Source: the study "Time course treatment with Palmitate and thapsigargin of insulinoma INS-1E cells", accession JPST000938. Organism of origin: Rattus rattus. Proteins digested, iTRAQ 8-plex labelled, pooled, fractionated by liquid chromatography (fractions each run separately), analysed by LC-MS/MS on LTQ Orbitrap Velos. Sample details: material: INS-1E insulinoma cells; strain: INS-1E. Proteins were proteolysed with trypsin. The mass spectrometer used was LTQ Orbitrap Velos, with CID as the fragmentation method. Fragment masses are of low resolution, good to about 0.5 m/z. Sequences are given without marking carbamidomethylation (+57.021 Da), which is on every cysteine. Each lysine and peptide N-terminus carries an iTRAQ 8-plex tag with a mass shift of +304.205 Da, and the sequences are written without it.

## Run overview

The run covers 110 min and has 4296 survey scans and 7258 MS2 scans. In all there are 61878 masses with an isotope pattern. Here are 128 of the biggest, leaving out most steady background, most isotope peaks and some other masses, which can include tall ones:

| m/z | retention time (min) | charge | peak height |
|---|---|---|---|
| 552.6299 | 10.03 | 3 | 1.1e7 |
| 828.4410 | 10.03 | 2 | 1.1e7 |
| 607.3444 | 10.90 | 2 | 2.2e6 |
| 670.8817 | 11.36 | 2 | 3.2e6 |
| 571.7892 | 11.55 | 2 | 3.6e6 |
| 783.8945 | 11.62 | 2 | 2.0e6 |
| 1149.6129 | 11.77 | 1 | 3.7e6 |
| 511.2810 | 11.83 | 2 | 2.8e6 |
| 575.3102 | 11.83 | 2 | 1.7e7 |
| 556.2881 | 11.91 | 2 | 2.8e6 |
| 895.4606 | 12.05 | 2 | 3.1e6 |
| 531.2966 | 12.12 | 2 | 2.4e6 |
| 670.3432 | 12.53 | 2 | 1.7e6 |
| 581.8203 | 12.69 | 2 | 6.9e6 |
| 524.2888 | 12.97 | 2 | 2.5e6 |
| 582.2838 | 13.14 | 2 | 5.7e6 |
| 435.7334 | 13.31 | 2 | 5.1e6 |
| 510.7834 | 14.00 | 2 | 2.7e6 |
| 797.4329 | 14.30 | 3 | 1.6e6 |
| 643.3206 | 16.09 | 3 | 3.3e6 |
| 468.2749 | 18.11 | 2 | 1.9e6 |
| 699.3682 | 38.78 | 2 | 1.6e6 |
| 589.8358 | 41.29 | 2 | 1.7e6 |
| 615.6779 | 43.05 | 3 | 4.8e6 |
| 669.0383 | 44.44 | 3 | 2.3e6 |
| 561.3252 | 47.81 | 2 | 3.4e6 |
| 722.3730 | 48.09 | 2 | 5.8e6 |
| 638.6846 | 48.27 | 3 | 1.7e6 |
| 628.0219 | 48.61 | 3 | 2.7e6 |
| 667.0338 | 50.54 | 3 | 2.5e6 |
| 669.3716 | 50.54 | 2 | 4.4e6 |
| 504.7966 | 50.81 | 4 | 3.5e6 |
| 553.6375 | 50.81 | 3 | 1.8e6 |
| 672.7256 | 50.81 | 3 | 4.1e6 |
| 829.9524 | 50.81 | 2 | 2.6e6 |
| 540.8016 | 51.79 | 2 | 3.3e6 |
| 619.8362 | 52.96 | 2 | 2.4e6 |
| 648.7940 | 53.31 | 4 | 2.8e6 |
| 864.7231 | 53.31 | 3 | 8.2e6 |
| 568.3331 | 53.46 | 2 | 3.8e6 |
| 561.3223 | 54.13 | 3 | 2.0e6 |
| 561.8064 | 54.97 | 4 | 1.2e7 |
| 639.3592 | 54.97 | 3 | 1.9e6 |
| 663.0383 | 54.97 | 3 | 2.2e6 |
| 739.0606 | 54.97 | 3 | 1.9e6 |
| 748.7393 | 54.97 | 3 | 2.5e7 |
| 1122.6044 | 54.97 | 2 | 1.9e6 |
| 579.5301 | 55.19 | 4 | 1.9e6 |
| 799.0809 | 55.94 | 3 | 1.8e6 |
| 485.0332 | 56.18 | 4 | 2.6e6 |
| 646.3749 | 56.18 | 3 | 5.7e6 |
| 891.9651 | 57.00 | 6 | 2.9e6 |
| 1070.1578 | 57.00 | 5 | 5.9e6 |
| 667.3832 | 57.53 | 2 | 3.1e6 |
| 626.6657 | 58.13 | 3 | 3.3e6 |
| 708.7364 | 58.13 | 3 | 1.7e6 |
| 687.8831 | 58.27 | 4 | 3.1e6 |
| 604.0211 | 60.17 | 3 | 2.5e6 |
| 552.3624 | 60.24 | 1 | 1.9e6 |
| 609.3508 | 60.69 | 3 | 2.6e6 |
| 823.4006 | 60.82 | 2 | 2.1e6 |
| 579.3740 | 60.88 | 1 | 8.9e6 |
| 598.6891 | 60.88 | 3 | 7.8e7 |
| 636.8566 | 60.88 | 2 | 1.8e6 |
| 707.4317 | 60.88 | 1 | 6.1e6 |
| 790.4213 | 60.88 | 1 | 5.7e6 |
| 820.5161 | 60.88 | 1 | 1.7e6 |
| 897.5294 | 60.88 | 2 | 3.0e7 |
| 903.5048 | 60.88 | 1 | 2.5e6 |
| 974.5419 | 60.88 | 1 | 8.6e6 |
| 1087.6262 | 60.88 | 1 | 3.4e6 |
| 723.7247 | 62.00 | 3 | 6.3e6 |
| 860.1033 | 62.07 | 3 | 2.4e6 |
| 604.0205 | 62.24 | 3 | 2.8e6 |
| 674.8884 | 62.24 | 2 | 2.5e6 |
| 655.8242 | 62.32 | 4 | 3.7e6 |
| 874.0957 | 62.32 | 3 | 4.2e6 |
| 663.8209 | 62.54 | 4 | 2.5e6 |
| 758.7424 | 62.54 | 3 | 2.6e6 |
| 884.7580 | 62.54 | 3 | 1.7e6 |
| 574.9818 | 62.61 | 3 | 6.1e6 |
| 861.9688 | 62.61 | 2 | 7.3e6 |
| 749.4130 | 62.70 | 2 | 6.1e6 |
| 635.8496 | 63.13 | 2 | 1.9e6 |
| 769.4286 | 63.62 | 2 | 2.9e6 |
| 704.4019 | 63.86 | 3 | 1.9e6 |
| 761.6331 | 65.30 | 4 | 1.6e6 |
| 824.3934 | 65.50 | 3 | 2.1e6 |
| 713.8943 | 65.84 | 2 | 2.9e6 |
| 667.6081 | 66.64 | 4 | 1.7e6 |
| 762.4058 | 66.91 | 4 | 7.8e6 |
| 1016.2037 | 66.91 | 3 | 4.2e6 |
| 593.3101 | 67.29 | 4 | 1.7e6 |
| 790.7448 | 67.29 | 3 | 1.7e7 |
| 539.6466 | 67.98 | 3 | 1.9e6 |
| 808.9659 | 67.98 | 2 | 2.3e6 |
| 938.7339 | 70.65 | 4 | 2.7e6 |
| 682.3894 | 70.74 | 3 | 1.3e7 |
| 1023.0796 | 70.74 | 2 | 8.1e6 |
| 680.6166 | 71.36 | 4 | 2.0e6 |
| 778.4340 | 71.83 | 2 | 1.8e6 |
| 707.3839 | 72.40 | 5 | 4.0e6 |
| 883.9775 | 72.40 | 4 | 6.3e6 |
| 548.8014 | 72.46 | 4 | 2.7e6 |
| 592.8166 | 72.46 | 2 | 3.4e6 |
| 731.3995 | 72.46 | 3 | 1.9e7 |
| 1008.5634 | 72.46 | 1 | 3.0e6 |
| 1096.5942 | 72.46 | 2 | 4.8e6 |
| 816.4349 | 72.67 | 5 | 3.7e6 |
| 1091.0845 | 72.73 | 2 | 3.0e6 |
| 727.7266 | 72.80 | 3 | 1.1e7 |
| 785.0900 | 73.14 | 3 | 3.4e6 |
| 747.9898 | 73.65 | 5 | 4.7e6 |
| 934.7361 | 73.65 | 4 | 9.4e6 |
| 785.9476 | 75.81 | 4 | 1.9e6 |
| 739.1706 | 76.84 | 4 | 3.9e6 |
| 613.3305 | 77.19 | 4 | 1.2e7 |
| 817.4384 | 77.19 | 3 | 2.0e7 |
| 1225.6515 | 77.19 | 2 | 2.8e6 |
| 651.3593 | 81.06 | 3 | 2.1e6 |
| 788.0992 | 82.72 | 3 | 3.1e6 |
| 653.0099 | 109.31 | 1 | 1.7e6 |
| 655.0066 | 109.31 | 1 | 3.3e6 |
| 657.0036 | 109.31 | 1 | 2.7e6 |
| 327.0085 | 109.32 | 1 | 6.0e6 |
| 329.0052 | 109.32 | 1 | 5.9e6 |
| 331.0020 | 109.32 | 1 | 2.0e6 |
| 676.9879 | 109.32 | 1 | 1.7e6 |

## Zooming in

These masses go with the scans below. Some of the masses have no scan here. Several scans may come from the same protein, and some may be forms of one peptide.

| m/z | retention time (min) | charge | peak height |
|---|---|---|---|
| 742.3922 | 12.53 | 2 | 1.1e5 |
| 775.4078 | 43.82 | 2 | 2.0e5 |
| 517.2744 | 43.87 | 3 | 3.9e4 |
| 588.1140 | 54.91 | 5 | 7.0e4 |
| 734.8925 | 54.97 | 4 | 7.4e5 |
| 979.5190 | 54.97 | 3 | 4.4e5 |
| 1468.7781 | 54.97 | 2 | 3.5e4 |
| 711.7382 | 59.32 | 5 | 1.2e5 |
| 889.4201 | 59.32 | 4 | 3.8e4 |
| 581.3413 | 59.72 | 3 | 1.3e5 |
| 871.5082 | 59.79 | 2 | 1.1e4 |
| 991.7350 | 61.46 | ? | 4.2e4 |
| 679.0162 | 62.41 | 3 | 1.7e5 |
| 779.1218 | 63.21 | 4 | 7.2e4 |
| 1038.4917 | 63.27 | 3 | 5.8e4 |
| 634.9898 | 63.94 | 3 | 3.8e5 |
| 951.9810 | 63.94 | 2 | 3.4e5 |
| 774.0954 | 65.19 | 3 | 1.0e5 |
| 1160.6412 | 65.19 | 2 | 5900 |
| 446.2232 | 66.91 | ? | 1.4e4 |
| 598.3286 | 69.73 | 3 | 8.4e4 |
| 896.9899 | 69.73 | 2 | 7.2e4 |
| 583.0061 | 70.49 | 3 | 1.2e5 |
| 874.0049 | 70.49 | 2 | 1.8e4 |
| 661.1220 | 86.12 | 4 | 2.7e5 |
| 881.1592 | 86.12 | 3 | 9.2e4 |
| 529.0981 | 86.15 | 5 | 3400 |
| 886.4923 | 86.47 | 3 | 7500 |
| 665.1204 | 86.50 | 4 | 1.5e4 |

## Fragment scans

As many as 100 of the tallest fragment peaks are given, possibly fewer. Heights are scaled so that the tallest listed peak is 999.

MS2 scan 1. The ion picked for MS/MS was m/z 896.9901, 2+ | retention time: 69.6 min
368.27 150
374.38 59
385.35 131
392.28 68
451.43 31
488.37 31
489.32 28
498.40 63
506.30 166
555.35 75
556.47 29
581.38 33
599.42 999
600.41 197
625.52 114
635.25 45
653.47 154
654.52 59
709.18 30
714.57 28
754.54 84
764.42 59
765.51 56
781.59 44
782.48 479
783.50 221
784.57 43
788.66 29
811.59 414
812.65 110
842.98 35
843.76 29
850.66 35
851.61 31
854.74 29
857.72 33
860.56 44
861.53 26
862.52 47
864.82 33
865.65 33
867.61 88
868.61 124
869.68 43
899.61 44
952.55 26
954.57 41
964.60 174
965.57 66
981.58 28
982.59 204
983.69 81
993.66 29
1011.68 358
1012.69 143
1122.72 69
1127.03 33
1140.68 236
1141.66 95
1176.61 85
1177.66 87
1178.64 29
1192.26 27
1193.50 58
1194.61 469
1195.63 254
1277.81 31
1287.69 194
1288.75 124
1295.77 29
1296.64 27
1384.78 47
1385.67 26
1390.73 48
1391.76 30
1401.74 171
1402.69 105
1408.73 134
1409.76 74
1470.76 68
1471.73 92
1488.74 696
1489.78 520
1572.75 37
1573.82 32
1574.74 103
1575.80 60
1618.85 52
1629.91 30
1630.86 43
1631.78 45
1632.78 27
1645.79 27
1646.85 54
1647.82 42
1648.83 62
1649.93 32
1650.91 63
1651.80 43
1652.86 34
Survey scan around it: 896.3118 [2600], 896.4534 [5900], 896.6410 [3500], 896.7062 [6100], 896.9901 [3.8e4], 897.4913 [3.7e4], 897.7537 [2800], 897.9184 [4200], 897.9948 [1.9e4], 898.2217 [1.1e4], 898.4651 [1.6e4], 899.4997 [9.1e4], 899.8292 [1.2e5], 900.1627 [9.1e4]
Shortlist:
  SNFELSPDTLPLR: almost certain, 98%
From: [histone-H3]-N(6),N(6)-dimethyl-L-lysine(4) FAD-dependent demethylase (Kdm1b, D3ZP89, Rattus norvegicus)
What each peak is: [(385.35, "y3 +PLR"), (498.40, "y4 +L"), (599.42, "y5 +T"), (714.57, "y6 +D"), (811.59, "y7 +P"), (1011.68, "y9 +LS"), (1140.68, "y10 +E"), (1287.69, "y11 +F"), (1401.74, "y12 +N"), (392.28, "b1 +S"), (506.30, "b2 +N"), (653.47, "b3 +F"), (782.48, "b4 +E"), (982.59, "b6 +LS"), (1194.61, "b8 +PD"), (1295.77, "b9 +T"), (1408.73, "b10 +L"), (1618.85, "b12 +PL"), (368.27, "y3-NH3"), (581.38, "y5-H2O"), (993.66, "y9-H2O"), (1122.72, "y10-H2O"), (1384.78, "y12-NH3"), (488.37, "b2-H2O"), (764.42, "b4-H2O"), (964.60, "b6-H2O"), (1176.61, "b8-H2O"), (1177.66, "b8-NH3"), (1390.73, "b10-H2O"), (1488.74, "b11-NH3"), (625.52, "a3"), (754.54, "a4"), (867.61, "a5"), (954.57, "a6"), (600.41, "y5 M+1"), (654.52, "b3 M+1"), (783.50, "b4 M+1"), (812.65, "y7 M+1"), (983.69, "b6 M+1"), (1012.69, "y9 M+1"), (1141.66, "y10 M+1"), (1178.64, "b8-NH3 M+1"), (1195.63, "b8 M+1"), (1288.75, "y11 M+1"), (1296.64, "b9 M+1"), (1385.67, "y12-NH3 M+1"), (1402.69, "y12 M+1"), (1409.76, "b10 M+1"), (1489.78, "b11-NH3 M+1")]

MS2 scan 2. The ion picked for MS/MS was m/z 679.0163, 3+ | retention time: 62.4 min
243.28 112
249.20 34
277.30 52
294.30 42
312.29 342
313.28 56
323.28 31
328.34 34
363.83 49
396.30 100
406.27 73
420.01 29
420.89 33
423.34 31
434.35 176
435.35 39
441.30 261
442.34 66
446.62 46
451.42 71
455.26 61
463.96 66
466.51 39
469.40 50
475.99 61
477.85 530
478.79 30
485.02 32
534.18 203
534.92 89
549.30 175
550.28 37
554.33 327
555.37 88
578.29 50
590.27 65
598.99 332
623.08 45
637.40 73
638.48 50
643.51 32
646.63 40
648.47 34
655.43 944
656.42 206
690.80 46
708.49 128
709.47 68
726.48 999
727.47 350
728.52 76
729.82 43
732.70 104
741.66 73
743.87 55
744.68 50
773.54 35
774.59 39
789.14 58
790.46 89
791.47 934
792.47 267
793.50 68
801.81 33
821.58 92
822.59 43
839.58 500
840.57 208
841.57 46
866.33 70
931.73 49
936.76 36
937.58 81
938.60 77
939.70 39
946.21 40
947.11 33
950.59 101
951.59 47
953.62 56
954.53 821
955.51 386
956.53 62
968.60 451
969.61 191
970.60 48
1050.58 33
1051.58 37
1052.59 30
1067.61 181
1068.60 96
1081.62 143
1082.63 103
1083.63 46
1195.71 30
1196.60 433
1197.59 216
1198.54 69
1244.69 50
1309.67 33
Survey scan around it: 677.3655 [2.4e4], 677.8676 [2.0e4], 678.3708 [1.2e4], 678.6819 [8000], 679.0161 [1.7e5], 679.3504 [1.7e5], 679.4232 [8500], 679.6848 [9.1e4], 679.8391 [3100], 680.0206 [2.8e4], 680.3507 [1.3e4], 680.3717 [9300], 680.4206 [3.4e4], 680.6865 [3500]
Shortlist:
  EDNQYLELATLEHR: almost certain, 99%
From: Mitochondrial potassium channel (Ccdc51, Q5PPN7, Rattus norvegicus)
What each peak is: [(312.29, "y2 +HR"), (441.30, "y3 +E"), (554.33, "y4 +L"), (655.43, "y5 +T"), (726.48, "y6 +A"), (839.58, "y7 +L"), (968.60, "y8 +E"), (485.02, "y8 2+"), (1081.62, "y9 +L"), (1244.69, "y10 +Y"), (623.08, "y10 2+"), (434.35, "b1 +E"), (549.30, "b2 +D"), (791.47, "b4 +NQ"), (396.30, "b4 2+"), (954.53, "b5 +Y"), (477.85, "b5 2+"), (1067.61, "b6 +L"), (1196.60, "b7 +E"), (598.99, "b7 2+"), (1309.67, "b8 +L"), (637.40, "y5-H2O"), (708.49, "y6-H2O"), (821.58, "y7-H2O"), (950.59, "y8-H2O"), (937.58, "b5-NH3"), (1050.58, "b6-NH3"), (732.70, "b10-H2O 2+"), (435.35, "b1 M+1"), (442.34, "y3 M+1"), (550.28, "b2 M+1"), (555.37, "y4 M+1"), (656.42, "y5 M+1"), (727.47, "y6 M+1"), (792.47, "b4 M+1"), (822.59, "y7-H2O M+1"), (840.57, "y7 M+1"), (955.51, "b5 M+1"), (969.61, "y8 M+1"), (1068.60, "b6 M+1"), (1082.63, "y9 M+1"), (1197.59, "b7 M+1")]

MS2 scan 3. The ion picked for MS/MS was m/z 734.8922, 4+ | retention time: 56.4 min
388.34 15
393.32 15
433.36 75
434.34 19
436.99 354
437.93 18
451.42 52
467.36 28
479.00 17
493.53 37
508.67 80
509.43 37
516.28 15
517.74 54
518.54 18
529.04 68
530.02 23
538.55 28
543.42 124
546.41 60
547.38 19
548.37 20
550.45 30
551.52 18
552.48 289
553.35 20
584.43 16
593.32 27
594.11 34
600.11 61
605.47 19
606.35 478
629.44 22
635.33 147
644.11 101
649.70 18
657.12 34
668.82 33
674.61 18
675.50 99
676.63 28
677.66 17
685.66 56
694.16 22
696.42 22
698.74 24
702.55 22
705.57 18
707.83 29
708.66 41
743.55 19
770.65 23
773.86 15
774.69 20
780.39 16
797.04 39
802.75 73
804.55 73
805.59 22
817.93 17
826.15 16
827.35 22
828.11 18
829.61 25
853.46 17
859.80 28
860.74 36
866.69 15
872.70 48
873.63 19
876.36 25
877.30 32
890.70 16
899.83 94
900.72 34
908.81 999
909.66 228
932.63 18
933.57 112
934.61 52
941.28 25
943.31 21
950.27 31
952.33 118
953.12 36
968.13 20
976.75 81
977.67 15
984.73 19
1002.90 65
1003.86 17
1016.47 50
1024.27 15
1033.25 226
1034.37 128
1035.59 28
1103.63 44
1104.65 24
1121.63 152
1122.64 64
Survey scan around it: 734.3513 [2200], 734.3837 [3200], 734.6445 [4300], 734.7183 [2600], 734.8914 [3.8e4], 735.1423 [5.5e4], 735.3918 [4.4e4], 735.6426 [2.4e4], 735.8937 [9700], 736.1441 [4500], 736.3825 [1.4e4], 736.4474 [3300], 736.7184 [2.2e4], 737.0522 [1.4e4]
Shortlist:
  QLEEETSPDGIM[+15.9949]TEALPPARK: almost certain, 99%
From: NADH dehydrogenase [ubiquinone] 1 beta subcomplex subunit 9 (Ndufb9, B5DER0, Rattus norvegicus)
What each peak is: [(451.42, "y1 +K"), (872.70, "y5"), (436.99, "y5 2+"), (644.11, "y9 2+"), (908.81, "y14 2+"), (606.35, "y14 3+"), (952.33, "y15 2+ +S"), (635.33, "y15 3+"), (546.41, "b2 +QL"), (675.50, "b3 +E"), (804.55, "b4 +E"), (933.57, "b5 +E"), (1121.63, "b7 +TS"), (976.75, "b15 2+"), (1033.25, "b16 2+ +L"), (1103.63, "b7-H2O"), (547.38, "b2 M+1"), (676.63, "b3 M+1"), (805.59, "b4 M+1"), (873.63, "y5 M+1"), (934.61, "b5 M+1")]

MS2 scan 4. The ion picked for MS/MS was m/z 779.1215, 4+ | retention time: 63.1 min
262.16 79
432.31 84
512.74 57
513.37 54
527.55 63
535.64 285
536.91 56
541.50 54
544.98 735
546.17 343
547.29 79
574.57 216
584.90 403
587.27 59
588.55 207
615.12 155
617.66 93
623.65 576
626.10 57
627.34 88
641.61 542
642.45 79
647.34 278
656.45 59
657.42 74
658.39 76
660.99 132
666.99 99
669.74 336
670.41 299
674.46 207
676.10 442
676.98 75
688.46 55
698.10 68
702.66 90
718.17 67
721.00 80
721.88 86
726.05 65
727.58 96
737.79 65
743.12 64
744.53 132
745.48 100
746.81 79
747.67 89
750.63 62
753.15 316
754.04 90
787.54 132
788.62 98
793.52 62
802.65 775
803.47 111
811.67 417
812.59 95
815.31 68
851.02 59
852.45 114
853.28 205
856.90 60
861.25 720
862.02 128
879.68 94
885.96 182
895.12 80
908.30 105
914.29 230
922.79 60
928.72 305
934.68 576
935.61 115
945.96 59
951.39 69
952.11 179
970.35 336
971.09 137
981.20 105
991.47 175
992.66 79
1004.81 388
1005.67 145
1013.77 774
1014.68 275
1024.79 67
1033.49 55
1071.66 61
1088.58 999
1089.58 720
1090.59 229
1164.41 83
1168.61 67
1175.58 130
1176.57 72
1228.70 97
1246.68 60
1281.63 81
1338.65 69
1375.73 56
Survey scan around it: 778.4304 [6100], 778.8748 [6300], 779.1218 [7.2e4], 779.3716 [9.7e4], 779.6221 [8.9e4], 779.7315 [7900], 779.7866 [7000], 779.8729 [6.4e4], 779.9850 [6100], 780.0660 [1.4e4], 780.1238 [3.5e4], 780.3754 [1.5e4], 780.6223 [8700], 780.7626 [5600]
Shortlist:
  SMDHFDDIGPSVVM[+31.9898]ASPGM[+15.9949]IQNGLSR: about even, 40%
  SM[+31.9898]DHFDDIGPSVVMASPGM[+15.9949]IQNGLSR: less likely, 35%
  SMDHFDDIGPSVVM[+31.9898]ASP[+15.9949]GMIQNGLSR: less likely, 10%
  another sequence or form: less likely, 15%
From: Cleavage and polyadenylation specific factor 3 (Cpsf3, A0A8I5ZTR8, Rattus norvegicus)
What each peak is, assuming the first: [(262.16, "y2 +SR"), (432.31, "y4 +GL"), (674.46, "y6 +QN"), (787.54, "y7 +I"), (991.47, "y9 +GM[+15.9949]"), (1088.58, "y10 +P"), (544.98, "y10 2+"), (1175.58, "y11 +S"), (588.55, "y11 2+"), (1246.68, "y12 +A"), (908.30, "y25 3+"), (853.28, "b13 2+"), (970.35, "b15 2+ +M[+31.9898]A"), (1013.77, "b16 2+ +S"), (1164.41, "b19 2+ +PGM[+15.9949]"), (656.45, "y6-H2O"), (657.42, "y6-NH3"), (1228.70, "y12-H2O"), (934.68, "b14 2+ or y8"), (992.66, "y9 M+1"), (1089.58, "y10 M+1"), (1176.57, "y11 M+1")]

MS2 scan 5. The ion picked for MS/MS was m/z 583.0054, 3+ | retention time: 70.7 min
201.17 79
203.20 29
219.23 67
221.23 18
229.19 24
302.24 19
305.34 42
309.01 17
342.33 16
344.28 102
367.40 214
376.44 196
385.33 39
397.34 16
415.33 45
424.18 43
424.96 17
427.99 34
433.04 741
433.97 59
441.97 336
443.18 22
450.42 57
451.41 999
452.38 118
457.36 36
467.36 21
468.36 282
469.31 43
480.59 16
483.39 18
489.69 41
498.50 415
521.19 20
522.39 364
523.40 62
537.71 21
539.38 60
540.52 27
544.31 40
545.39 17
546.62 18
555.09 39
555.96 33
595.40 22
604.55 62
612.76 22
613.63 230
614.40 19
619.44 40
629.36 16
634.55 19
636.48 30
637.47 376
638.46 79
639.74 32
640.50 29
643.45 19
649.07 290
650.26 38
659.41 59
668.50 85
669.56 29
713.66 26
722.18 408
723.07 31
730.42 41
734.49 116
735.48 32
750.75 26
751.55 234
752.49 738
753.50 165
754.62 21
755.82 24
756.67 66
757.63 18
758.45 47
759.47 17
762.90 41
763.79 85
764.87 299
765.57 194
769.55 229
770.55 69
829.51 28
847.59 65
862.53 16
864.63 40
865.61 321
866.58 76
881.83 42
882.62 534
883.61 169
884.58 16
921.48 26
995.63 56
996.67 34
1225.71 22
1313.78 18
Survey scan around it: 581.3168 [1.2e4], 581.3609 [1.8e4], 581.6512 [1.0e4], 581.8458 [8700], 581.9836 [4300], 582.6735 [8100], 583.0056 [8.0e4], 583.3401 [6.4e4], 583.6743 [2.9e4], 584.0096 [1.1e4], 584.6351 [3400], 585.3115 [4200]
Shortlist:
  YVTTILDDAK: almost certain, 99%
From: Transcription initiation factor TFIID subunit 9B (Taf9b, Q62880, Rattus norvegicus) (or a close relative)
What each peak is: [(451.41, "y1 +K"), (522.39, "y2 +A"), (637.47, "y3 +D"), (752.49, "y4 +D"), (865.61, "y5 +L"), (468.36, "b1 +Y"), (668.50, "b3 +VT"), (769.55, "b4 +T"), (882.62, "b5 +I"), (441.97, "b5 2+"), (995.63, "b6 +L"), (498.50, "b6 2+"), (1225.71, "b8 +DD"), (613.63, "b8 2+"), (649.07, "b9 2+ +A"), (619.44, "y3-H2O"), (734.49, "y4-H2O"), (847.59, "y5-H2O"), (751.55, "b4-H2O"), (864.63, "b5-H2O"), (539.38, "a2"), (433.04, "b5-H2O 2+ or y5 2+"), (452.38, "y1 M+1"), (469.31, "b1 M+1"), (523.40, "y2 M+1"), (638.46, "y3 M+1"), (669.56, "b3 M+1"), (753.50, "y4 M+1"), (770.55, "b4 M+1"), (866.58, "y5 M+1"), (883.61, "b5 M+1"), (996.67, "b6 M+1")]

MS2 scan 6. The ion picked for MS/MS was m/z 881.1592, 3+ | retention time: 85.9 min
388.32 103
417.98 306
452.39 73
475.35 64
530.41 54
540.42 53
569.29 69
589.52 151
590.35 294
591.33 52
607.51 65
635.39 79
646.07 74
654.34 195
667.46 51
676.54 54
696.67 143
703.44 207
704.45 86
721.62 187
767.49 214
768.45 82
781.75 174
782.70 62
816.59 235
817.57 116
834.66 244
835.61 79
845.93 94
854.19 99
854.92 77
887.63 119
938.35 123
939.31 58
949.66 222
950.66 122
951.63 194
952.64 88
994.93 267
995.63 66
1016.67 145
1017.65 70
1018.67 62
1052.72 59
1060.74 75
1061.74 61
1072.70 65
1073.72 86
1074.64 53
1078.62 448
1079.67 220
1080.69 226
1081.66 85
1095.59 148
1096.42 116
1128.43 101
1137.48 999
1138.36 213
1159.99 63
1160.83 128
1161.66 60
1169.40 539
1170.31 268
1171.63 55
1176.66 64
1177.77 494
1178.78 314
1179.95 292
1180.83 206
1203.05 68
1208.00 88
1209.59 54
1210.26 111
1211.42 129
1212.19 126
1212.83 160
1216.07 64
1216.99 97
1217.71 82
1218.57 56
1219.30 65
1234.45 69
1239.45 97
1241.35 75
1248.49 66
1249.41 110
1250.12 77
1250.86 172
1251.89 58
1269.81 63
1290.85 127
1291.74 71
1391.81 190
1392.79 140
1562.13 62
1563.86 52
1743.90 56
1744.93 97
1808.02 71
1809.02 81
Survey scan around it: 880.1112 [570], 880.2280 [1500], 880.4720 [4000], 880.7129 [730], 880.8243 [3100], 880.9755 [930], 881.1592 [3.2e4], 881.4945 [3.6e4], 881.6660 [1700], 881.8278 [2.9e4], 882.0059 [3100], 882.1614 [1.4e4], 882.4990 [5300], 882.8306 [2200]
Shortlist:
  M[+15.9949]SDILAEGITIVEDINKR: almost certain, 99%
From: Syntaxin-binding protein 2 (Stxbp2, Q62753, Rattus norvegicus)
What each peak is: [(607.51, "y2 +KR"), (721.62, "y3 +N"), (834.66, "y4 +I"), (417.98, "y4 2+"), (949.66, "y5 +D"), (475.35, "y5 2+"), (1078.62, "y6 +E"), (1177.77, "y7 +V"), (1290.85, "y8 +I"), (646.07, "y8 2+"), (1391.81, "y9 +T"), (696.67, "y9 2+"), (1562.13, "y11 +GI"), (781.75, "y11 2+"), (845.93, "y12 2+ +E"), (938.35, "y14 2+ +LA"), (994.93, "y15 2+ +I"), (1095.59, "y17 2+ +SD"), (452.39, "b1 +M[+15.9949]"), (654.34, "b3 +SD"), (767.49, "b4 +I"), (951.63, "b6 +LA"), (1080.69, "b7 +E"), (1137.48, "b8 +G"), (1250.86, "b9 +I"), (676.54, "b10 2+ +T"), (1563.86, "b12 +IV"), (1808.02, "b14 +ED"), (1234.45, "b17 2+ +INK"), (703.44, "y3-H2O"), (816.59, "y4-H2O"), (1060.74, "y6-H2O"), (1160.83, "y7-NH3"), (667.46, "b10-H2O 2+"), (589.52, "y2-H2O or y7 2+"), (704.45, "y3-H2O M+1"), (768.45, "b4 M+1"), (817.57, "y4-H2O M+1"), (835.61, "y4 M+1"), (950.66, "y5 M+1"), (952.64, "b6 M+1"), (1079.67, "y6 M+1"), (1081.66, "b7 M+1"), (1138.36, "b8 M+1"), (1161.66, "y7-NH3 M+1"), (1178.78, "y7 M+1"), (1251.89, "b9 M+1"), (1291.74, "y8 M+1"), (1392.79, "y9 M+1"), (1809.02, "b14 M+1")]

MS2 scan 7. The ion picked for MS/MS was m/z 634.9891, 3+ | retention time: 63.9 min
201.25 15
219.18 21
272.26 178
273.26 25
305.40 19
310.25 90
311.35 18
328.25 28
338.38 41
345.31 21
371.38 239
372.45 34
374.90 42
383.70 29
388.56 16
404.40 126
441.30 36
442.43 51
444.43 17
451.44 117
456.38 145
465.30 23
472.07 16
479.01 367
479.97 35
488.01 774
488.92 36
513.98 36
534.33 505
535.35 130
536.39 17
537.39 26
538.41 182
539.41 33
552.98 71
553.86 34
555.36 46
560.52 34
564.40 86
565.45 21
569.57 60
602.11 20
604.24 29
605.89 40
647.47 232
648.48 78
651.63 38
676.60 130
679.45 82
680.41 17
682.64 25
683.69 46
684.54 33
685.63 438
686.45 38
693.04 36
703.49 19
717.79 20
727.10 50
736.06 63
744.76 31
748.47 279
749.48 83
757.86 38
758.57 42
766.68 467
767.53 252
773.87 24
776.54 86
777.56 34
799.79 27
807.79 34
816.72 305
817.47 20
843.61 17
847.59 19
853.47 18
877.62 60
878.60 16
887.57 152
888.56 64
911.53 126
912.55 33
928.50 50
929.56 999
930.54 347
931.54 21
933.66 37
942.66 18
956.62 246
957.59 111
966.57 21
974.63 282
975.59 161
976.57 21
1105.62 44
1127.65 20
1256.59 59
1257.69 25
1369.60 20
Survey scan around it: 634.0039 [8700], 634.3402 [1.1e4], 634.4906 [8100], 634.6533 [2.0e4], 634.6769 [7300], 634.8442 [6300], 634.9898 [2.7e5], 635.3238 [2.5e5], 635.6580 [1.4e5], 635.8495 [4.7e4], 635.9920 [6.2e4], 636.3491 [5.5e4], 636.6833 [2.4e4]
Shortlist:
  VCDSYPTELYVPR: almost certain, 99%
From: Myotubularin related protein 7 (Mtmr7, A0A8I6GGY0, Rattus norvegicus)
What each peak is: [(272.26, "y2 +PR"), (371.38, "y3 +V"), (534.33, "y4 +Y"), (647.47, "y5 +L"), (776.54, "y6 +E"), (877.62, "y7 +T"), (974.63, "y8 +P"), (488.01, "y8 2+"), (569.57, "y9 2+ +Y"), (404.40, "b1 +V"), (679.45, "b3 +CD"), (929.56, "b5 +SY"), (513.98, "b6 2+ +P"), (1127.65, "b7 +T"), (1256.59, "b8 +E"), (685.63, "b9 2+ +L"), (816.72, "b11 2+ +YV"), (956.62, "y8-H2O"), (479.01, "y8-H2O 2+"), (748.47, "b4-H2O"), (911.53, "b5-H2O"), (555.36, "b7-H2O 2+"), (676.60, "b9-H2O 2+"), (564.40, "b2 or b7 2+"), (372.45, "y3 M+1"), (535.35, "y4 M+1"), (648.48, "y5 M+1"), (680.41, "b3 M+1"), (749.48, "b4-H2O M+1"), (777.56, "y6 M+1"), (878.60, "y7 M+1"), (912.55, "b5-H2O M+1"), (930.54, "b5 M+1"), (957.59, "y8-H2O M+1"), (975.59, "y8 M+1"), (1257.69, "b8 M+1")]

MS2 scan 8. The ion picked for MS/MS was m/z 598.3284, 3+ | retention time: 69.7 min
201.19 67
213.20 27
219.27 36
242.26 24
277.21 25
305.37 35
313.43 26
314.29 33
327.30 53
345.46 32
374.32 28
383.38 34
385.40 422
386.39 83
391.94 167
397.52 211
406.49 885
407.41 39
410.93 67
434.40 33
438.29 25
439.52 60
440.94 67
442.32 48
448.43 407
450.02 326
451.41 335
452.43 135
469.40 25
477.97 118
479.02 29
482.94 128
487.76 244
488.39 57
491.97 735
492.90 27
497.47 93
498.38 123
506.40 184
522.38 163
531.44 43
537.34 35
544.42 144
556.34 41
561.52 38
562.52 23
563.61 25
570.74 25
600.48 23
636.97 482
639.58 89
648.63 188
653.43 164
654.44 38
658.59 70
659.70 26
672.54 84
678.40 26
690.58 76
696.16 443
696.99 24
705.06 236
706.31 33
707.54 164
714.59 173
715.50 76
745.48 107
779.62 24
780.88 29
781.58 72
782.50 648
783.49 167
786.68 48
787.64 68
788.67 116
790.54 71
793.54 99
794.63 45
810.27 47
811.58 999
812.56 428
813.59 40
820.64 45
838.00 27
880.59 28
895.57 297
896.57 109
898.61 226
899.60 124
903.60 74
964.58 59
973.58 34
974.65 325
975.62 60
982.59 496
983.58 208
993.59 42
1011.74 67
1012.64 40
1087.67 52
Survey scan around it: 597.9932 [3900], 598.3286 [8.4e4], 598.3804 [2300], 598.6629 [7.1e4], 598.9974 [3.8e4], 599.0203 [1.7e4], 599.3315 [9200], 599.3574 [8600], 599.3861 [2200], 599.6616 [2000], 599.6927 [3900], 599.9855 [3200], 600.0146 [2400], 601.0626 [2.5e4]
Same neutral mass as scan 1, at another charge and at about the same time. The peaks in common include that scan's b3, b4, b6, y3, y4, y6, y7 and y9.
Shortlist:
  SNFELSPDTLPLR: almost certain, 99%
From: [histone-H3]-N(6),N(6)-dimethyl-L-lysine(4) FAD-dependent demethylase (Kdm1b, D3ZP89, Rattus norvegicus)
What each peak is: [(385.40, "y3 +PLR"), (498.38, "y4 +L"), (714.59, "y6 +DT"), (811.58, "y7 +P"), (406.49, "y7 2+"), (898.61, "y8 +S"), (450.02, "y8 2+"), (1011.74, "y9 +L"), (653.43, "b3 +SNF"), (782.50, "b4 +E"), (391.94, "b4 2+"), (895.57, "b5 +L"), (448.43, "b5 2+"), (982.59, "b6 +S"), (491.97, "b6 2+"), (648.63, "b9 2+ +PDT"), (705.06, "b10 2+ +L"), (793.54, "y7-H2O"), (397.52, "y7-H2O 2+"), (497.47, "y9-H2O 2+"), (488.39, "b2-H2O"), (964.58, "b6-H2O"), (482.94, "b6-H2O 2+"), (639.58, "b9-H2O 2+"), (696.16, "b10-H2O 2+"), (506.40, "b2 or y9 2+"), (386.39, "y3 M+1"), (654.44, "b3 M+1"), (715.50, "y6 M+1"), (783.49, "b4 M+1"), (794.63, "y7-H2O M+1"), (812.56, "y7 M+1"), (896.57, "b5 M+1"), (899.60, "y8 M+1"), (983.58, "b6 M+1"), (1012.64, "y9 M+1")]

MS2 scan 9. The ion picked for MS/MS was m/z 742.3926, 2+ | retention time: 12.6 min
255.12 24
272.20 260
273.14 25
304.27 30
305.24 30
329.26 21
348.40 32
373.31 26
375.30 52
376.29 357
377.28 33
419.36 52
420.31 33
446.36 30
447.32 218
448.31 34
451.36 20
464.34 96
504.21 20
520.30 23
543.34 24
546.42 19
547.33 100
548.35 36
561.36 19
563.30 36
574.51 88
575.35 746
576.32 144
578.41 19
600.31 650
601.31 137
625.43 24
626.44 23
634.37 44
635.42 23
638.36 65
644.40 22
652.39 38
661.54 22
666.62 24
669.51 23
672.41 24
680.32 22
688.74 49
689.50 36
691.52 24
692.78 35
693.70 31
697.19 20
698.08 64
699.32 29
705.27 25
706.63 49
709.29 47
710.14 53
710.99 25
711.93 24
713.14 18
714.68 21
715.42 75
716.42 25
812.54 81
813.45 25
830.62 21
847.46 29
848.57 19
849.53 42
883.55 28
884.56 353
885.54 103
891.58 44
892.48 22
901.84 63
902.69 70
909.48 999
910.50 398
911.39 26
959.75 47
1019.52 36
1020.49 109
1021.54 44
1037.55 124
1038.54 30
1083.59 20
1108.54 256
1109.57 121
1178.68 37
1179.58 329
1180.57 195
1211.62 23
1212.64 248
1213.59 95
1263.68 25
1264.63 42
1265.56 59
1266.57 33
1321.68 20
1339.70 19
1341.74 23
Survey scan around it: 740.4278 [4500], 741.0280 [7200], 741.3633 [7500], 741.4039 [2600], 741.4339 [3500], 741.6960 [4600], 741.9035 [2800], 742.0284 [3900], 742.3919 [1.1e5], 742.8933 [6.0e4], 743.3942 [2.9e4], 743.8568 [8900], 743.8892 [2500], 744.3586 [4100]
Shortlist:
  AAQPPDGAAEPR: almost certain, 99%
From: Breakpoint cluster region protein (Bcr, F1LXF1, Rattus norvegicus)
What each peak is: [(272.20, "y2 +PR"), (543.34, "y5 +AAE"), (600.31, "y6 +G"), (715.42, "y7 +D"), (812.54, "y8 +P"), (909.48, "y9 +P"), (1037.55, "y10 +Q"), (1108.54, "y11 +A"), (376.29, "b1 +A"), (447.32, "b2 +A"), (575.35, "b3 +Q"), (672.41, "b4 +P"), (884.56, "b6 +PD"), (1083.59, "b9 +GAA"), (1212.64, "b10 +E"), (1019.52, "y10-H2O"), (1020.49, "y10-NH3"), (419.36, "a2"), (547.33, "a3"), (644.40, "a4"), (377.28, "b1 M+1"), (448.31, "b2 M+1"), (576.32, "b3 M+1"), (601.31, "y6 M+1"), (716.42, "y7 M+1"), (813.45, "y8 M+1"), (885.54, "b6 M+1"), (910.50, "y9 M+1"), (1021.54, "y10-NH3 M+1"), (1038.54, "y10 M+1"), (1109.57, "y11 M+1"), (1213.59, "b10 M+1")]

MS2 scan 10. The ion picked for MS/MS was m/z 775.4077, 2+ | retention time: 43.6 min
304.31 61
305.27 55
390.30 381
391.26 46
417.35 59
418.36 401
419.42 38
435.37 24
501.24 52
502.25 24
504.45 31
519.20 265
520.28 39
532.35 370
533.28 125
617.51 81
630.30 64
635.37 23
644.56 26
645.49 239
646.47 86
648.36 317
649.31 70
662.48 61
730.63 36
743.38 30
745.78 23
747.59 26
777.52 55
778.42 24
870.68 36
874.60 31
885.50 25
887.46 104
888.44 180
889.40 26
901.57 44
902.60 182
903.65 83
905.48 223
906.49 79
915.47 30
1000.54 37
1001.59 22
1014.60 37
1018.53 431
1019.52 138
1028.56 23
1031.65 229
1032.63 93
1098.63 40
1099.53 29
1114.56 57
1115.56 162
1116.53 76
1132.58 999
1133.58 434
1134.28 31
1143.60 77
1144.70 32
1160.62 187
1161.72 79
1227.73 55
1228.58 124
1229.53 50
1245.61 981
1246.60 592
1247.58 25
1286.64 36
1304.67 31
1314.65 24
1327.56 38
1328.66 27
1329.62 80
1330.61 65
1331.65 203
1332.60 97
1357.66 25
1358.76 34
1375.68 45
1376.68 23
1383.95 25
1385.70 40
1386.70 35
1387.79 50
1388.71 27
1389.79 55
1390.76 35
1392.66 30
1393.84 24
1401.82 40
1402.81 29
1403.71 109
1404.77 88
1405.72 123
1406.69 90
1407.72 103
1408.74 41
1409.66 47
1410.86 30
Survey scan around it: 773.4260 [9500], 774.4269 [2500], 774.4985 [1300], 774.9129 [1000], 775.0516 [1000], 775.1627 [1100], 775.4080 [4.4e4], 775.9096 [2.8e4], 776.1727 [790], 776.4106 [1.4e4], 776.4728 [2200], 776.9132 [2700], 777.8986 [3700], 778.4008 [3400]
Shortlist:
  LNLQEEEGSAR: almost certain, 99%
From: Ankyrin-3 (Ank3, O70511, Rattus norvegicus)
What each peak is: [(390.30, "y4"), (519.20, "y5 +E"), (648.36, "y6 +E"), (905.48, "y8 +QE"), (1018.53, "y9 +L"), (1132.58, "y10 +N"), (418.36, "b1 +L"), (532.35, "b2 +N"), (645.49, "b3 +L"), (902.60, "b5 +QE"), (1031.65, "b6 +E"), (1160.62, "b7 +E"), (1304.67, "b9 +GS"), (1375.68, "b10 +A"), (630.30, "y6-H2O"), (887.46, "y8-H2O"), (888.44, "y8-NH3"), (1000.54, "y9-H2O"), (1114.56, "y10-H2O"), (1115.56, "y10-NH3"), (885.50, "b5-NH3"), (1014.60, "b6-NH3"), (1143.60, "b7-NH3"), (1286.64, "b9-H2O"), (1357.66, "b10-H2O"), (1358.76, "b10-NH3"), (504.45, "a2"), (617.51, "a3"), (874.60, "a5"), (391.26, "y4 M+1"), (419.42, "b1 M+1"), (520.28, "y5 M+1"), (533.28, "b2 M+1"), (646.47, "b3 M+1"), (649.31, "y6 M+1"), (889.40, "y8-NH3 M+1"), (903.65, "b5 M+1"), (906.49, "y8 M+1"), (1019.52, "y9 M+1"), (1032.63, "b6 M+1"), (1116.53, "y10-NH3 M+1"), (1133.58, "y10 M+1"), (1144.70, "b7-NH3 M+1"), (1161.72, "b7 M+1"), (1376.68, "b10 M+1")]

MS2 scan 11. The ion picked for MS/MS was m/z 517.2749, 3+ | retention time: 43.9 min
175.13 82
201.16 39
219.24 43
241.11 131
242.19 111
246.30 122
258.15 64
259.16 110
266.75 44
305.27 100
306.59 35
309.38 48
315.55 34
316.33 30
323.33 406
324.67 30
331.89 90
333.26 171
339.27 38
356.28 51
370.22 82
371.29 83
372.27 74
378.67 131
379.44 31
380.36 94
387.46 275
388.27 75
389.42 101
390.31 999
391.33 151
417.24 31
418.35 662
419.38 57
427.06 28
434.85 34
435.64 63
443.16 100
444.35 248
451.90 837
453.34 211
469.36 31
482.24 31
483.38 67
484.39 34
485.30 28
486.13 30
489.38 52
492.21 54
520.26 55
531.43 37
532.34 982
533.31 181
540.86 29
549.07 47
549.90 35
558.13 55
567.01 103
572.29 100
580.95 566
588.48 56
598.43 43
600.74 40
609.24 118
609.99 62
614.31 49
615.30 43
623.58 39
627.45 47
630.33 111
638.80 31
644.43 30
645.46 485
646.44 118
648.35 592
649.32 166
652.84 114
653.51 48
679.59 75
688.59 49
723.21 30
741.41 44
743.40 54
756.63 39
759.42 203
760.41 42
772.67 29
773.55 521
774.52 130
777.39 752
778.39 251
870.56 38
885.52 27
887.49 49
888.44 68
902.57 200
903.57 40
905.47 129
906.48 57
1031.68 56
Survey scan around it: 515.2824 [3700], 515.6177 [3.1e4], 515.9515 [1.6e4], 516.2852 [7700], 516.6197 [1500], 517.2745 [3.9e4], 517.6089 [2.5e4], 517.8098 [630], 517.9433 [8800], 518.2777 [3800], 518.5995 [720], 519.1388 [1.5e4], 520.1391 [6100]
Same neutral mass as scan 10, in a different charge state and at about the same time. Recurring here: that scan's b1, b2, b3, b5, b6, y4, y6 and y8.
Shortlist:
  LNLQEEEGSAR: almost certain, 99%
From: Ankyrin-3 (Ank3, O70511, Rattus norvegicus)
What each peak is: [(175.13, "y1 +R"), (246.30, "y2 +A"), (333.26, "y3 +S"), (390.31, "y4 +G"), (648.35, "y6 +EE"), (324.67, "y6 2+"), (777.39, "y7 +E"), (389.42, "y7 2+"), (905.47, "y8 +Q"), (453.34, "y8 2+"), (567.01, "y10 2+ +NL"), (418.35, "b1 +L"), (532.34, "b2 +N"), (645.46, "b3 +L"), (323.33, "b3 2+"), (773.55, "b4 +Q"), (387.46, "b4 2+"), (902.57, "b5 +E"), (451.90, "b5 2+"), (1031.68, "b6 +E"), (580.95, "b7 2+ +E"), (609.24, "b8 2+ +G"), (652.84, "b9 2+ +S"), (630.33, "y6-H2O"), (759.42, "y7-H2O"), (380.36, "y7-H2O 2+"), (444.35, "y8-H2O 2+"), (627.45, "b3-H2O"), (391.33, "y4 M+1"), (419.38, "b1 M+1"), (533.31, "b2 M+1"), (646.44, "b3 M+1"), (649.32, "y6 M+1"), (774.52, "b4 M+1"), (778.39, "y7 M+1"), (903.57, "b5 M+1"), (906.48, "y8 M+1")]

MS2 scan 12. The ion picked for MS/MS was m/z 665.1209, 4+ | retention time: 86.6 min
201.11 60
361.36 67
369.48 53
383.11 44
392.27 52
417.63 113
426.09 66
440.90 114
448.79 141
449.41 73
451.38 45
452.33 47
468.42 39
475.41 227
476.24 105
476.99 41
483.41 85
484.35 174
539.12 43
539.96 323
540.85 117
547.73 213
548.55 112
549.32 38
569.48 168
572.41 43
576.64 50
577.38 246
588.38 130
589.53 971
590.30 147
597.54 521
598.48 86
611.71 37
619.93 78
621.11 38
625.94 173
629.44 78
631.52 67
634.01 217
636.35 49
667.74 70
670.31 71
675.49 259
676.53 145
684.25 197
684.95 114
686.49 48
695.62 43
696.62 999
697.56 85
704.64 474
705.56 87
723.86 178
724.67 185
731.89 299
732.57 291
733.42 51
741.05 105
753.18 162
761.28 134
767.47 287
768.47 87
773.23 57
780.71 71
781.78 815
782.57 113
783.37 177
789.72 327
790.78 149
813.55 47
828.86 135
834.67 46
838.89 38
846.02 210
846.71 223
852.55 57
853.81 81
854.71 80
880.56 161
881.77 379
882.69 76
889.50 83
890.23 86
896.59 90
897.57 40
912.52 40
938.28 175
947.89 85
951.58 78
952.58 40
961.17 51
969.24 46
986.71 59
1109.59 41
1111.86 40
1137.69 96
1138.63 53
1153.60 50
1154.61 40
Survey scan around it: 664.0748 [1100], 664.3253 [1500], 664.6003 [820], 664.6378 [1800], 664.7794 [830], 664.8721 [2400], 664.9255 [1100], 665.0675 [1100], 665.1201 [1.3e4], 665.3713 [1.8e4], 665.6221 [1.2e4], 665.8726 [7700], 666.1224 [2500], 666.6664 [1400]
Against scan 6, this peptide measures about 16.00 Da heavier. Recurring here: scan 6's y4, y9 2+, y11 2+ and y14 2+. Shifted by that mass, divided by the ion's charge: scan 6's b1 to 468.42, b3 to 670.31, b4 to 783.37, b8 to 1153.60, b10 2+ to 684.25.
Shortlist:
  M[+31.9898]SDILAEGITIVEDINKR: highly likely, 90%
From: Syntaxin-binding protein 2 (Stxbp2, Q62753, Rattus norvegicus)
What each peak is: [(834.67, "y4"), (539.96, "y6 2+ +ED"), (696.62, "y9 2+ +TIV"), (753.18, "y10 2+ +I"), (781.78, "y11 2+ +G"), (881.77, "y13 2+ +AE"), (938.28, "y14 2+ +L"), (625.94, "y14 3+"), (468.42, "b1 +M[+31.9898]"), (670.31, "b3 +SD"), (783.37, "b4 +I"), (896.59, "b5 +L"), (1153.60, "b8 +AEG"), (634.01, "b9 2+ +I"), (684.25, "b10 2+ +T"), (741.05, "b11 2+ +I"), (912.52, "b14 2+ +VED"), (675.49, "b10-H2O 2+"), (731.89, "b11-H2O 2+"), (589.53, "y7 2+ or y2-H2O"), (846.02, "y12 2+ or b13-H2O 2+"), (897.57, "b5 M+1"), (1154.61, "b8 M+1")]

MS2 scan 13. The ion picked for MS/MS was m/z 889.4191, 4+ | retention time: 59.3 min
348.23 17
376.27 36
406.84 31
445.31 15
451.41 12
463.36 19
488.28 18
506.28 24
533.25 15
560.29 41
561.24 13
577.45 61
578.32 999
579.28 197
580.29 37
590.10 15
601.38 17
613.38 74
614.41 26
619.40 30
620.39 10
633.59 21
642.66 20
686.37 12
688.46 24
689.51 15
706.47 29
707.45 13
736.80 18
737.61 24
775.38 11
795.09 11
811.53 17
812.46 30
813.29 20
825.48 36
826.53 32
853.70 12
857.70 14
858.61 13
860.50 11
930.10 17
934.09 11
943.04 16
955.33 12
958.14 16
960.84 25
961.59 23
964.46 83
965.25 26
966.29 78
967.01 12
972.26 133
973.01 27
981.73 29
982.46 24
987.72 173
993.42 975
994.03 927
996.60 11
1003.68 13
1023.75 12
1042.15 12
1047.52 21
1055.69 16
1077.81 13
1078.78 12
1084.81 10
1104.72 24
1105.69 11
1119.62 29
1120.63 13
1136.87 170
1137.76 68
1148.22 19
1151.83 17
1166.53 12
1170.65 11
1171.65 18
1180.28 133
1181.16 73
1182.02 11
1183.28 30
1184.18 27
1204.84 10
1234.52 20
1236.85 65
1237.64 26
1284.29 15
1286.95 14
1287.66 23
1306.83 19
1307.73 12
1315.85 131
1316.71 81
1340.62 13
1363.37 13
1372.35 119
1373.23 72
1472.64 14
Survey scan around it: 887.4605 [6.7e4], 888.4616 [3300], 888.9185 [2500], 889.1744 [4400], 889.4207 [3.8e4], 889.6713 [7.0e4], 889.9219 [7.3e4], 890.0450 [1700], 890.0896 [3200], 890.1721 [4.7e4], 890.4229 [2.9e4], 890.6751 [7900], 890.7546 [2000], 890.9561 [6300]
Shortlist:
  ASDPHLGTLSPEDSELETHDM[+15.9949]FPDTIHSR: almost certain, 99%
From: Mitogen-activated protein kinase kinase kinase kinase (Map4k2, A6HZG5, Rattus norvegicus)
What each peak is: [(613.38, "y5"), (825.48, "y7 +PD"), (1119.62, "y9 +M[+15.9949]F"), (1234.52, "y10 +D"), (1136.87, "y19 2+"), (1180.28, "y20 2+ +S"), (1236.85, "y21 2+ +L"), (1315.85, "y23 2+ +GT"), (1372.35, "y24 2+ +L"), (993.42, "y26 3+ +PH"), (376.27, "b1 +A"), (578.32, "b3 +SD"), (812.46, "b5 +PH"), (406.84, "b5 2+"), (982.46, "b7 +LG"), (964.46, "b7-H2O"), (579.28, "b3 M+1"), (614.41, "y5 M+1"), (813.29, "b5 M+1"), (1120.63, "y9 M+1")]

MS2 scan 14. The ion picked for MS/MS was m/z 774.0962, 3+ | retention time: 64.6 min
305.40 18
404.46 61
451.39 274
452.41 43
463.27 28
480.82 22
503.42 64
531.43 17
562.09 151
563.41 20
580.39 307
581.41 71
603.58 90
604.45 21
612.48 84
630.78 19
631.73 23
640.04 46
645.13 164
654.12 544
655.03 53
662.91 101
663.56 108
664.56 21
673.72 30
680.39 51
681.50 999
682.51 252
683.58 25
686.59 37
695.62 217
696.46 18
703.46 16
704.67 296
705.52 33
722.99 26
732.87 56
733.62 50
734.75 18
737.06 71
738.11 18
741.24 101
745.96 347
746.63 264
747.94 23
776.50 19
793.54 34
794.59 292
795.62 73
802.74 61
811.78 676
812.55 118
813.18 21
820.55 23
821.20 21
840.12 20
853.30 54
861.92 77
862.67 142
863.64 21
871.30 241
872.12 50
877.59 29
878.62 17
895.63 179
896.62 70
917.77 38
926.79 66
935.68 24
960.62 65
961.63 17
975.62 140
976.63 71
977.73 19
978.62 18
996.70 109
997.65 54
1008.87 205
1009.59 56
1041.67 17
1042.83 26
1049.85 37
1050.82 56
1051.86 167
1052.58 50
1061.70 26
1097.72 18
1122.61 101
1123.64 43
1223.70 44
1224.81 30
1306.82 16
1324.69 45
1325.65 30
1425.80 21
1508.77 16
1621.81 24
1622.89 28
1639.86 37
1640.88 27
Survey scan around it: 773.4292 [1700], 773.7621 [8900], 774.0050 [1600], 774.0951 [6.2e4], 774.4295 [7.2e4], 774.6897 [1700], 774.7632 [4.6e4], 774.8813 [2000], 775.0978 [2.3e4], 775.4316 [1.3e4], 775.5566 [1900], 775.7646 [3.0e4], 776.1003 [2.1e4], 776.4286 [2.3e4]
Shortlist:
  VVTEEIM[+15.9949]TTTTITEK: almost certain, 99%
From: Ankyrin-3 (Ank3, O70511, Rattus norvegicus)
What each peak is: [(451.39, "y1 +K"), (580.39, "y2 +E"), (681.50, "y3 +T"), (794.59, "y4 +I"), (895.63, "y5 +T"), (996.70, "y6 +T"), (1097.72, "y7 +T"), (404.46, "b1 +V"), (503.42, "b2 +V"), (733.62, "b4 +TE"), (975.62, "b6 +EI"), (1122.61, "b7 +M[+15.9949]"), (562.09, "b7 2+"), (1223.70, "b8 +T"), (612.48, "b8 2+"), (1324.69, "b9 +T"), (662.91, "b9 2+"), (1425.80, "b10 +T"), (1639.86, "b12 +TI"), (820.55, "b12 2+"), (871.30, "b13 2+ +T"), (935.68, "b14 2+ +E"), (563.41, "y2-NH3"), (877.59, "y5-H2O"), (603.58, "b8-H2O 2+"), (654.12, "b9-H2O 2+"), (704.67, "b10-H2O 2+"), (811.78, "b12-H2O 2+"), (452.41, "y1 M+1"), (581.41, "y2 M+1"), (682.51, "y3 M+1"), (734.75, "b4 M+1"), (795.62, "y4 M+1"), (878.62, "y5-H2O M+1"), (896.62, "y5 M+1"), (976.63, "b6 M+1"), (997.65, "y6 M+1"), (1123.64, "b7 M+1"), (1224.81, "b8 M+1"), (1325.65, "b9 M+1"), (1640.88, "b12 M+1")]

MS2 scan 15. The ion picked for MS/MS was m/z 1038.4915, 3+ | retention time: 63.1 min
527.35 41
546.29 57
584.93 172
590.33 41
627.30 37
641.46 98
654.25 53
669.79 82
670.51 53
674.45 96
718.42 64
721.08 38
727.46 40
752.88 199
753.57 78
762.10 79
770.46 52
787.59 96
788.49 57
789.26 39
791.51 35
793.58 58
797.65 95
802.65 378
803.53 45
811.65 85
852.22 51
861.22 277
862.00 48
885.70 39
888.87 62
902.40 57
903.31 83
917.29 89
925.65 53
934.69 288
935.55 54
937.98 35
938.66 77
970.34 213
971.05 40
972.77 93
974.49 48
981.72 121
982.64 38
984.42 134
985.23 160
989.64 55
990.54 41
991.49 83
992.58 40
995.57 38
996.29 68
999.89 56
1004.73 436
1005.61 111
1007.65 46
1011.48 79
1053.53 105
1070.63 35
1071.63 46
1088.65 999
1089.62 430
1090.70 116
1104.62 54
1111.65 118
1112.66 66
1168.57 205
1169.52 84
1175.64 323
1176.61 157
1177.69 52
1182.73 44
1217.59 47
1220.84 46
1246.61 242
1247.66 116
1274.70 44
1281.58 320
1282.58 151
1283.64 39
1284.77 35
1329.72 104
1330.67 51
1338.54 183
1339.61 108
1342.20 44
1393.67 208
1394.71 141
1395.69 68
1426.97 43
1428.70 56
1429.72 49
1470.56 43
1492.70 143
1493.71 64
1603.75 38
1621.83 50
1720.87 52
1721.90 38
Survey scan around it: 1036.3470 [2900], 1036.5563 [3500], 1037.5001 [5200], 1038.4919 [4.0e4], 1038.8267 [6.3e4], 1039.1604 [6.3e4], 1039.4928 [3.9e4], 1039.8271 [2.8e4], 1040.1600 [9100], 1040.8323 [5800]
Shortlist:
  SM[+15.9949]DHFDDIGPSVVMASPGM[+31.9898]IQNGLSR: highly likely, 85%
  another sequence or form: less likely, 15%
From: Cleavage and polyadenylation specific factor 3 (Cpsf3, A0A8I5ZTR8, Rattus norvegicus)
What each peak is: [(546.29, "y5"), (674.45, "y6 +Q"), (1007.65, "y9 +GM[+31.9898]I"), (1104.62, "y10 +P"), (1393.67, "y13 +MAS"), (1492.70, "y14 +V"), (1088.65, "y21 2+"), (654.25, "b3 +SM[+15.9949]D"), (791.51, "b4 +H"), (1053.53, "b6 +FD"), (1168.57, "b7 +D"), (584.93, "b7 2+"), (1281.58, "b8 +I"), (641.46, "b8 2+"), (1338.54, "b9 +G"), (669.79, "b9 2+"), (1621.83, "b12 +PSV"), (811.65, "b12 2+"), (1720.87, "b13 +V"), (861.22, "b13 2+"), (770.46, "y7-NH3"), (1603.75, "b12-H2O"), (787.59, "y7 or y15-H2O 2+"), (917.29, "y18 2+ or b14-H2O 2+"), (1169.52, "b7 M+1"), (1282.58, "b8 M+1"), (1339.61, "b9 M+1"), (1394.71, "y13 M+1"), (1493.71, "y14 M+1"), (1721.90, "b13 M+1")]

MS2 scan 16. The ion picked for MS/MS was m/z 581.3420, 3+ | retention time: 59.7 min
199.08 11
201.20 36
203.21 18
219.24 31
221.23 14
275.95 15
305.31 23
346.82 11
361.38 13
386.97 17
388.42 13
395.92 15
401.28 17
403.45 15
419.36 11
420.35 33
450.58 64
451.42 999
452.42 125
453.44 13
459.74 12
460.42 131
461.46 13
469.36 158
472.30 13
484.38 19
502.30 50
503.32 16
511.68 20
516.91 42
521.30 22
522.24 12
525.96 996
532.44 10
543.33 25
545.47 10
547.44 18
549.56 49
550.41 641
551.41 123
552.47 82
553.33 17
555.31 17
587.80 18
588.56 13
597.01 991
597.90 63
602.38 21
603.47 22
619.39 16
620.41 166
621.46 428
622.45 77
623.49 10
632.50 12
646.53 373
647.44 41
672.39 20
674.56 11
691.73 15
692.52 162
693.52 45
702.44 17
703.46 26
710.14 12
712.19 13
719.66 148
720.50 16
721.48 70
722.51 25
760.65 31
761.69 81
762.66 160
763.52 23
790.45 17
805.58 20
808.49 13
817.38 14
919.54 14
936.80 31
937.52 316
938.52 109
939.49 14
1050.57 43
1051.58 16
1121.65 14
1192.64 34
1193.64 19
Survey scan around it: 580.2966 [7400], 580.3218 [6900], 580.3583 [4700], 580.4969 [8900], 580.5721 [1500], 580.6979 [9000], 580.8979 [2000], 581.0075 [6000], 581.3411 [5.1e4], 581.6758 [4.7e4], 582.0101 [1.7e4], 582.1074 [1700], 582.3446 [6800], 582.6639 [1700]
Shortlist:
  DTVTSELAAVK: almost certain, 99%
From: Mitogen-activated protein kinase kinase kinase kinase (Map4k2, A6HZG5, Rattus norvegicus)
What each peak is: [(451.42, "y1 +K"), (550.41, "y2 +V"), (621.46, "y3 +A"), (692.52, "y4 +A"), (805.58, "y5 +L"), (420.35, "b1 +D"), (521.30, "b2 +T"), (620.41, "b3 +V"), (721.48, "b4 +T"), (937.52, "b6 +SE"), (469.36, "b6 2+"), (1050.57, "b7 +L"), (525.96, "b7 2+"), (1192.64, "b9 +AA"), (597.01, "b9 2+"), (646.53, "b10 2+ +V"), (703.46, "b4-H2O"), (460.42, "b6-H2O 2+"), (516.91, "b7-H2O 2+"), (452.42, "y1 M+1"), (551.41, "y2 M+1"), (622.45, "y3 M+1"), (693.52, "y4 M+1"), (722.51, "b4 M+1"), (938.52, "b6 M+1"), (1051.58, "b7 M+1"), (1193.64, "b9 M+1")]

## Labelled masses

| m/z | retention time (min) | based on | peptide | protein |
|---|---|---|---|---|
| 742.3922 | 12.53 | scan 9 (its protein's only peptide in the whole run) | AAQPPDGAAEPR | Bcr (rests on one peptide) |
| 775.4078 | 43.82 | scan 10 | LNLQEEEGSAR | Ank3 |
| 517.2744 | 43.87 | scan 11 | LNLQEEEGSAR | Ank3 |
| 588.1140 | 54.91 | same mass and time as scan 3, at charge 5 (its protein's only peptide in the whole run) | QLEEETSPDGIM[+15.9949]TEALPPARK | Ndufb9 (rests on one peptide) |
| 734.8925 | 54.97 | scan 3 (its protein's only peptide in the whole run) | QLEEETSPDGIM[+15.9949]TEALPPARK | Ndufb9 (rests on one peptide) |
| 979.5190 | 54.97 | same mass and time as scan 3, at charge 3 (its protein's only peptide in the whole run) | QLEEETSPDGIM[+15.9949]TEALPPARK | Ndufb9 (rests on one peptide) |
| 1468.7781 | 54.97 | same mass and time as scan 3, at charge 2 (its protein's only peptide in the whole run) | QLEEETSPDGIM[+15.9949]TEALPPARK | Ndufb9 (rests on one peptide) |
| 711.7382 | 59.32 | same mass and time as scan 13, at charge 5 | ASDPHLGTLSPEDSELETHDM[+15.9949]FPDTIHSR | Map4k2 |
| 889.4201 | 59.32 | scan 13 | ASDPHLGTLSPEDSELETHDM[+15.9949]FPDTIHSR | Map4k2 |
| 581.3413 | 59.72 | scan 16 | DTVTSELAAVK | Map4k2 |
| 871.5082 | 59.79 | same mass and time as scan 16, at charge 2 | DTVTSELAAVK | Map4k2 |
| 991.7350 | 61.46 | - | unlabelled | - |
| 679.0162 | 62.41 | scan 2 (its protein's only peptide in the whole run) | EDNQYLELATLEHR | Ccdc51 (rests on one peptide) |
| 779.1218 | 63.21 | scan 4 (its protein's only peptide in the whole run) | SMDHFDDIGPSVVM[+31.9898]ASPGM[+15.9949]IQNGLSR (site uncertain) | Cpsf3 (rests on one peptide) |
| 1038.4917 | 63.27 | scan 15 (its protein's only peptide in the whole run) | SM[+15.9949]DHFDDIGPSVVMASPGM[+31.9898]IQNGLSR | Cpsf3 (rests on one peptide) |
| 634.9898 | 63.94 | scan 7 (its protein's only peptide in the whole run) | VCDSYPTELYVPR | Mtmr7 (rests on one peptide) |
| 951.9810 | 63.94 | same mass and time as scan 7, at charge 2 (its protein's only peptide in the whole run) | VCDSYPTELYVPR | Mtmr7 (rests on one peptide) |
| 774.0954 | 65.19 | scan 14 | VVTEEIM[+15.9949]TTTTITEK | Ank3 |
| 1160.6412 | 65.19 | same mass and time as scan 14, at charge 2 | VVTEEIM[+15.9949]TTTTITEK | Ank3 |
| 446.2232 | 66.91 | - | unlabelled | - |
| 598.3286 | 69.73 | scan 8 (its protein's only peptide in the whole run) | SNFELSPDTLPLR | Kdm1b (rests on one peptide) |
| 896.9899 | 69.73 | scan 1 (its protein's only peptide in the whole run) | SNFELSPDTLPLR | Kdm1b (rests on one peptide) |
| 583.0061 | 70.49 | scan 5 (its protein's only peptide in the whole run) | YVTTILDDAK | Taf9b (or a close relative) (rests on one peptide) |
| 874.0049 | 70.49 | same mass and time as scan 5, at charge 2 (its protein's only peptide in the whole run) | YVTTILDDAK | Taf9b (or a close relative) (rests on one peptide) |
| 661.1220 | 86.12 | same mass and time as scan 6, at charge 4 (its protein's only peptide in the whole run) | M[+15.9949]SDILAEGITIVEDINKR | Stxbp2 (rests on one peptide) |
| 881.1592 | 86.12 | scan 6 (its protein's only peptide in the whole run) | M[+15.9949]SDILAEGITIVEDINKR | Stxbp2 (rests on one peptide) |
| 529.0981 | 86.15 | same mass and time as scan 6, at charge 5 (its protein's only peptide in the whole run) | M[+15.9949]SDILAEGITIVEDINKR | Stxbp2 (rests on one peptide) |
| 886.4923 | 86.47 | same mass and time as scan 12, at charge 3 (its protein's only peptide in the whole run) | M[+31.9898]SDILAEGITIVEDINKR | Stxbp2 (rests on one peptide) |
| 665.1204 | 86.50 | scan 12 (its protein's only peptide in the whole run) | M[+31.9898]SDILAEGITIVEDINKR | Stxbp2 (rests on one peptide) |

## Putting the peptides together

- Scans 10, 11 and 14: 2 peptides of Ankyrin-3 (Ank3, O70511, Rattus norvegicus). These scans cover residues 825-839 and 2587-2597 of its 2622 residues.
- Scans 13 and 16: 2 peptides of Mitogen-activated protein kinase kinase kinase kinase (Map4k2, A6HZG5, Rattus norvegicus). These scans cover residues 35-45 and 289-317 of its 821 residues.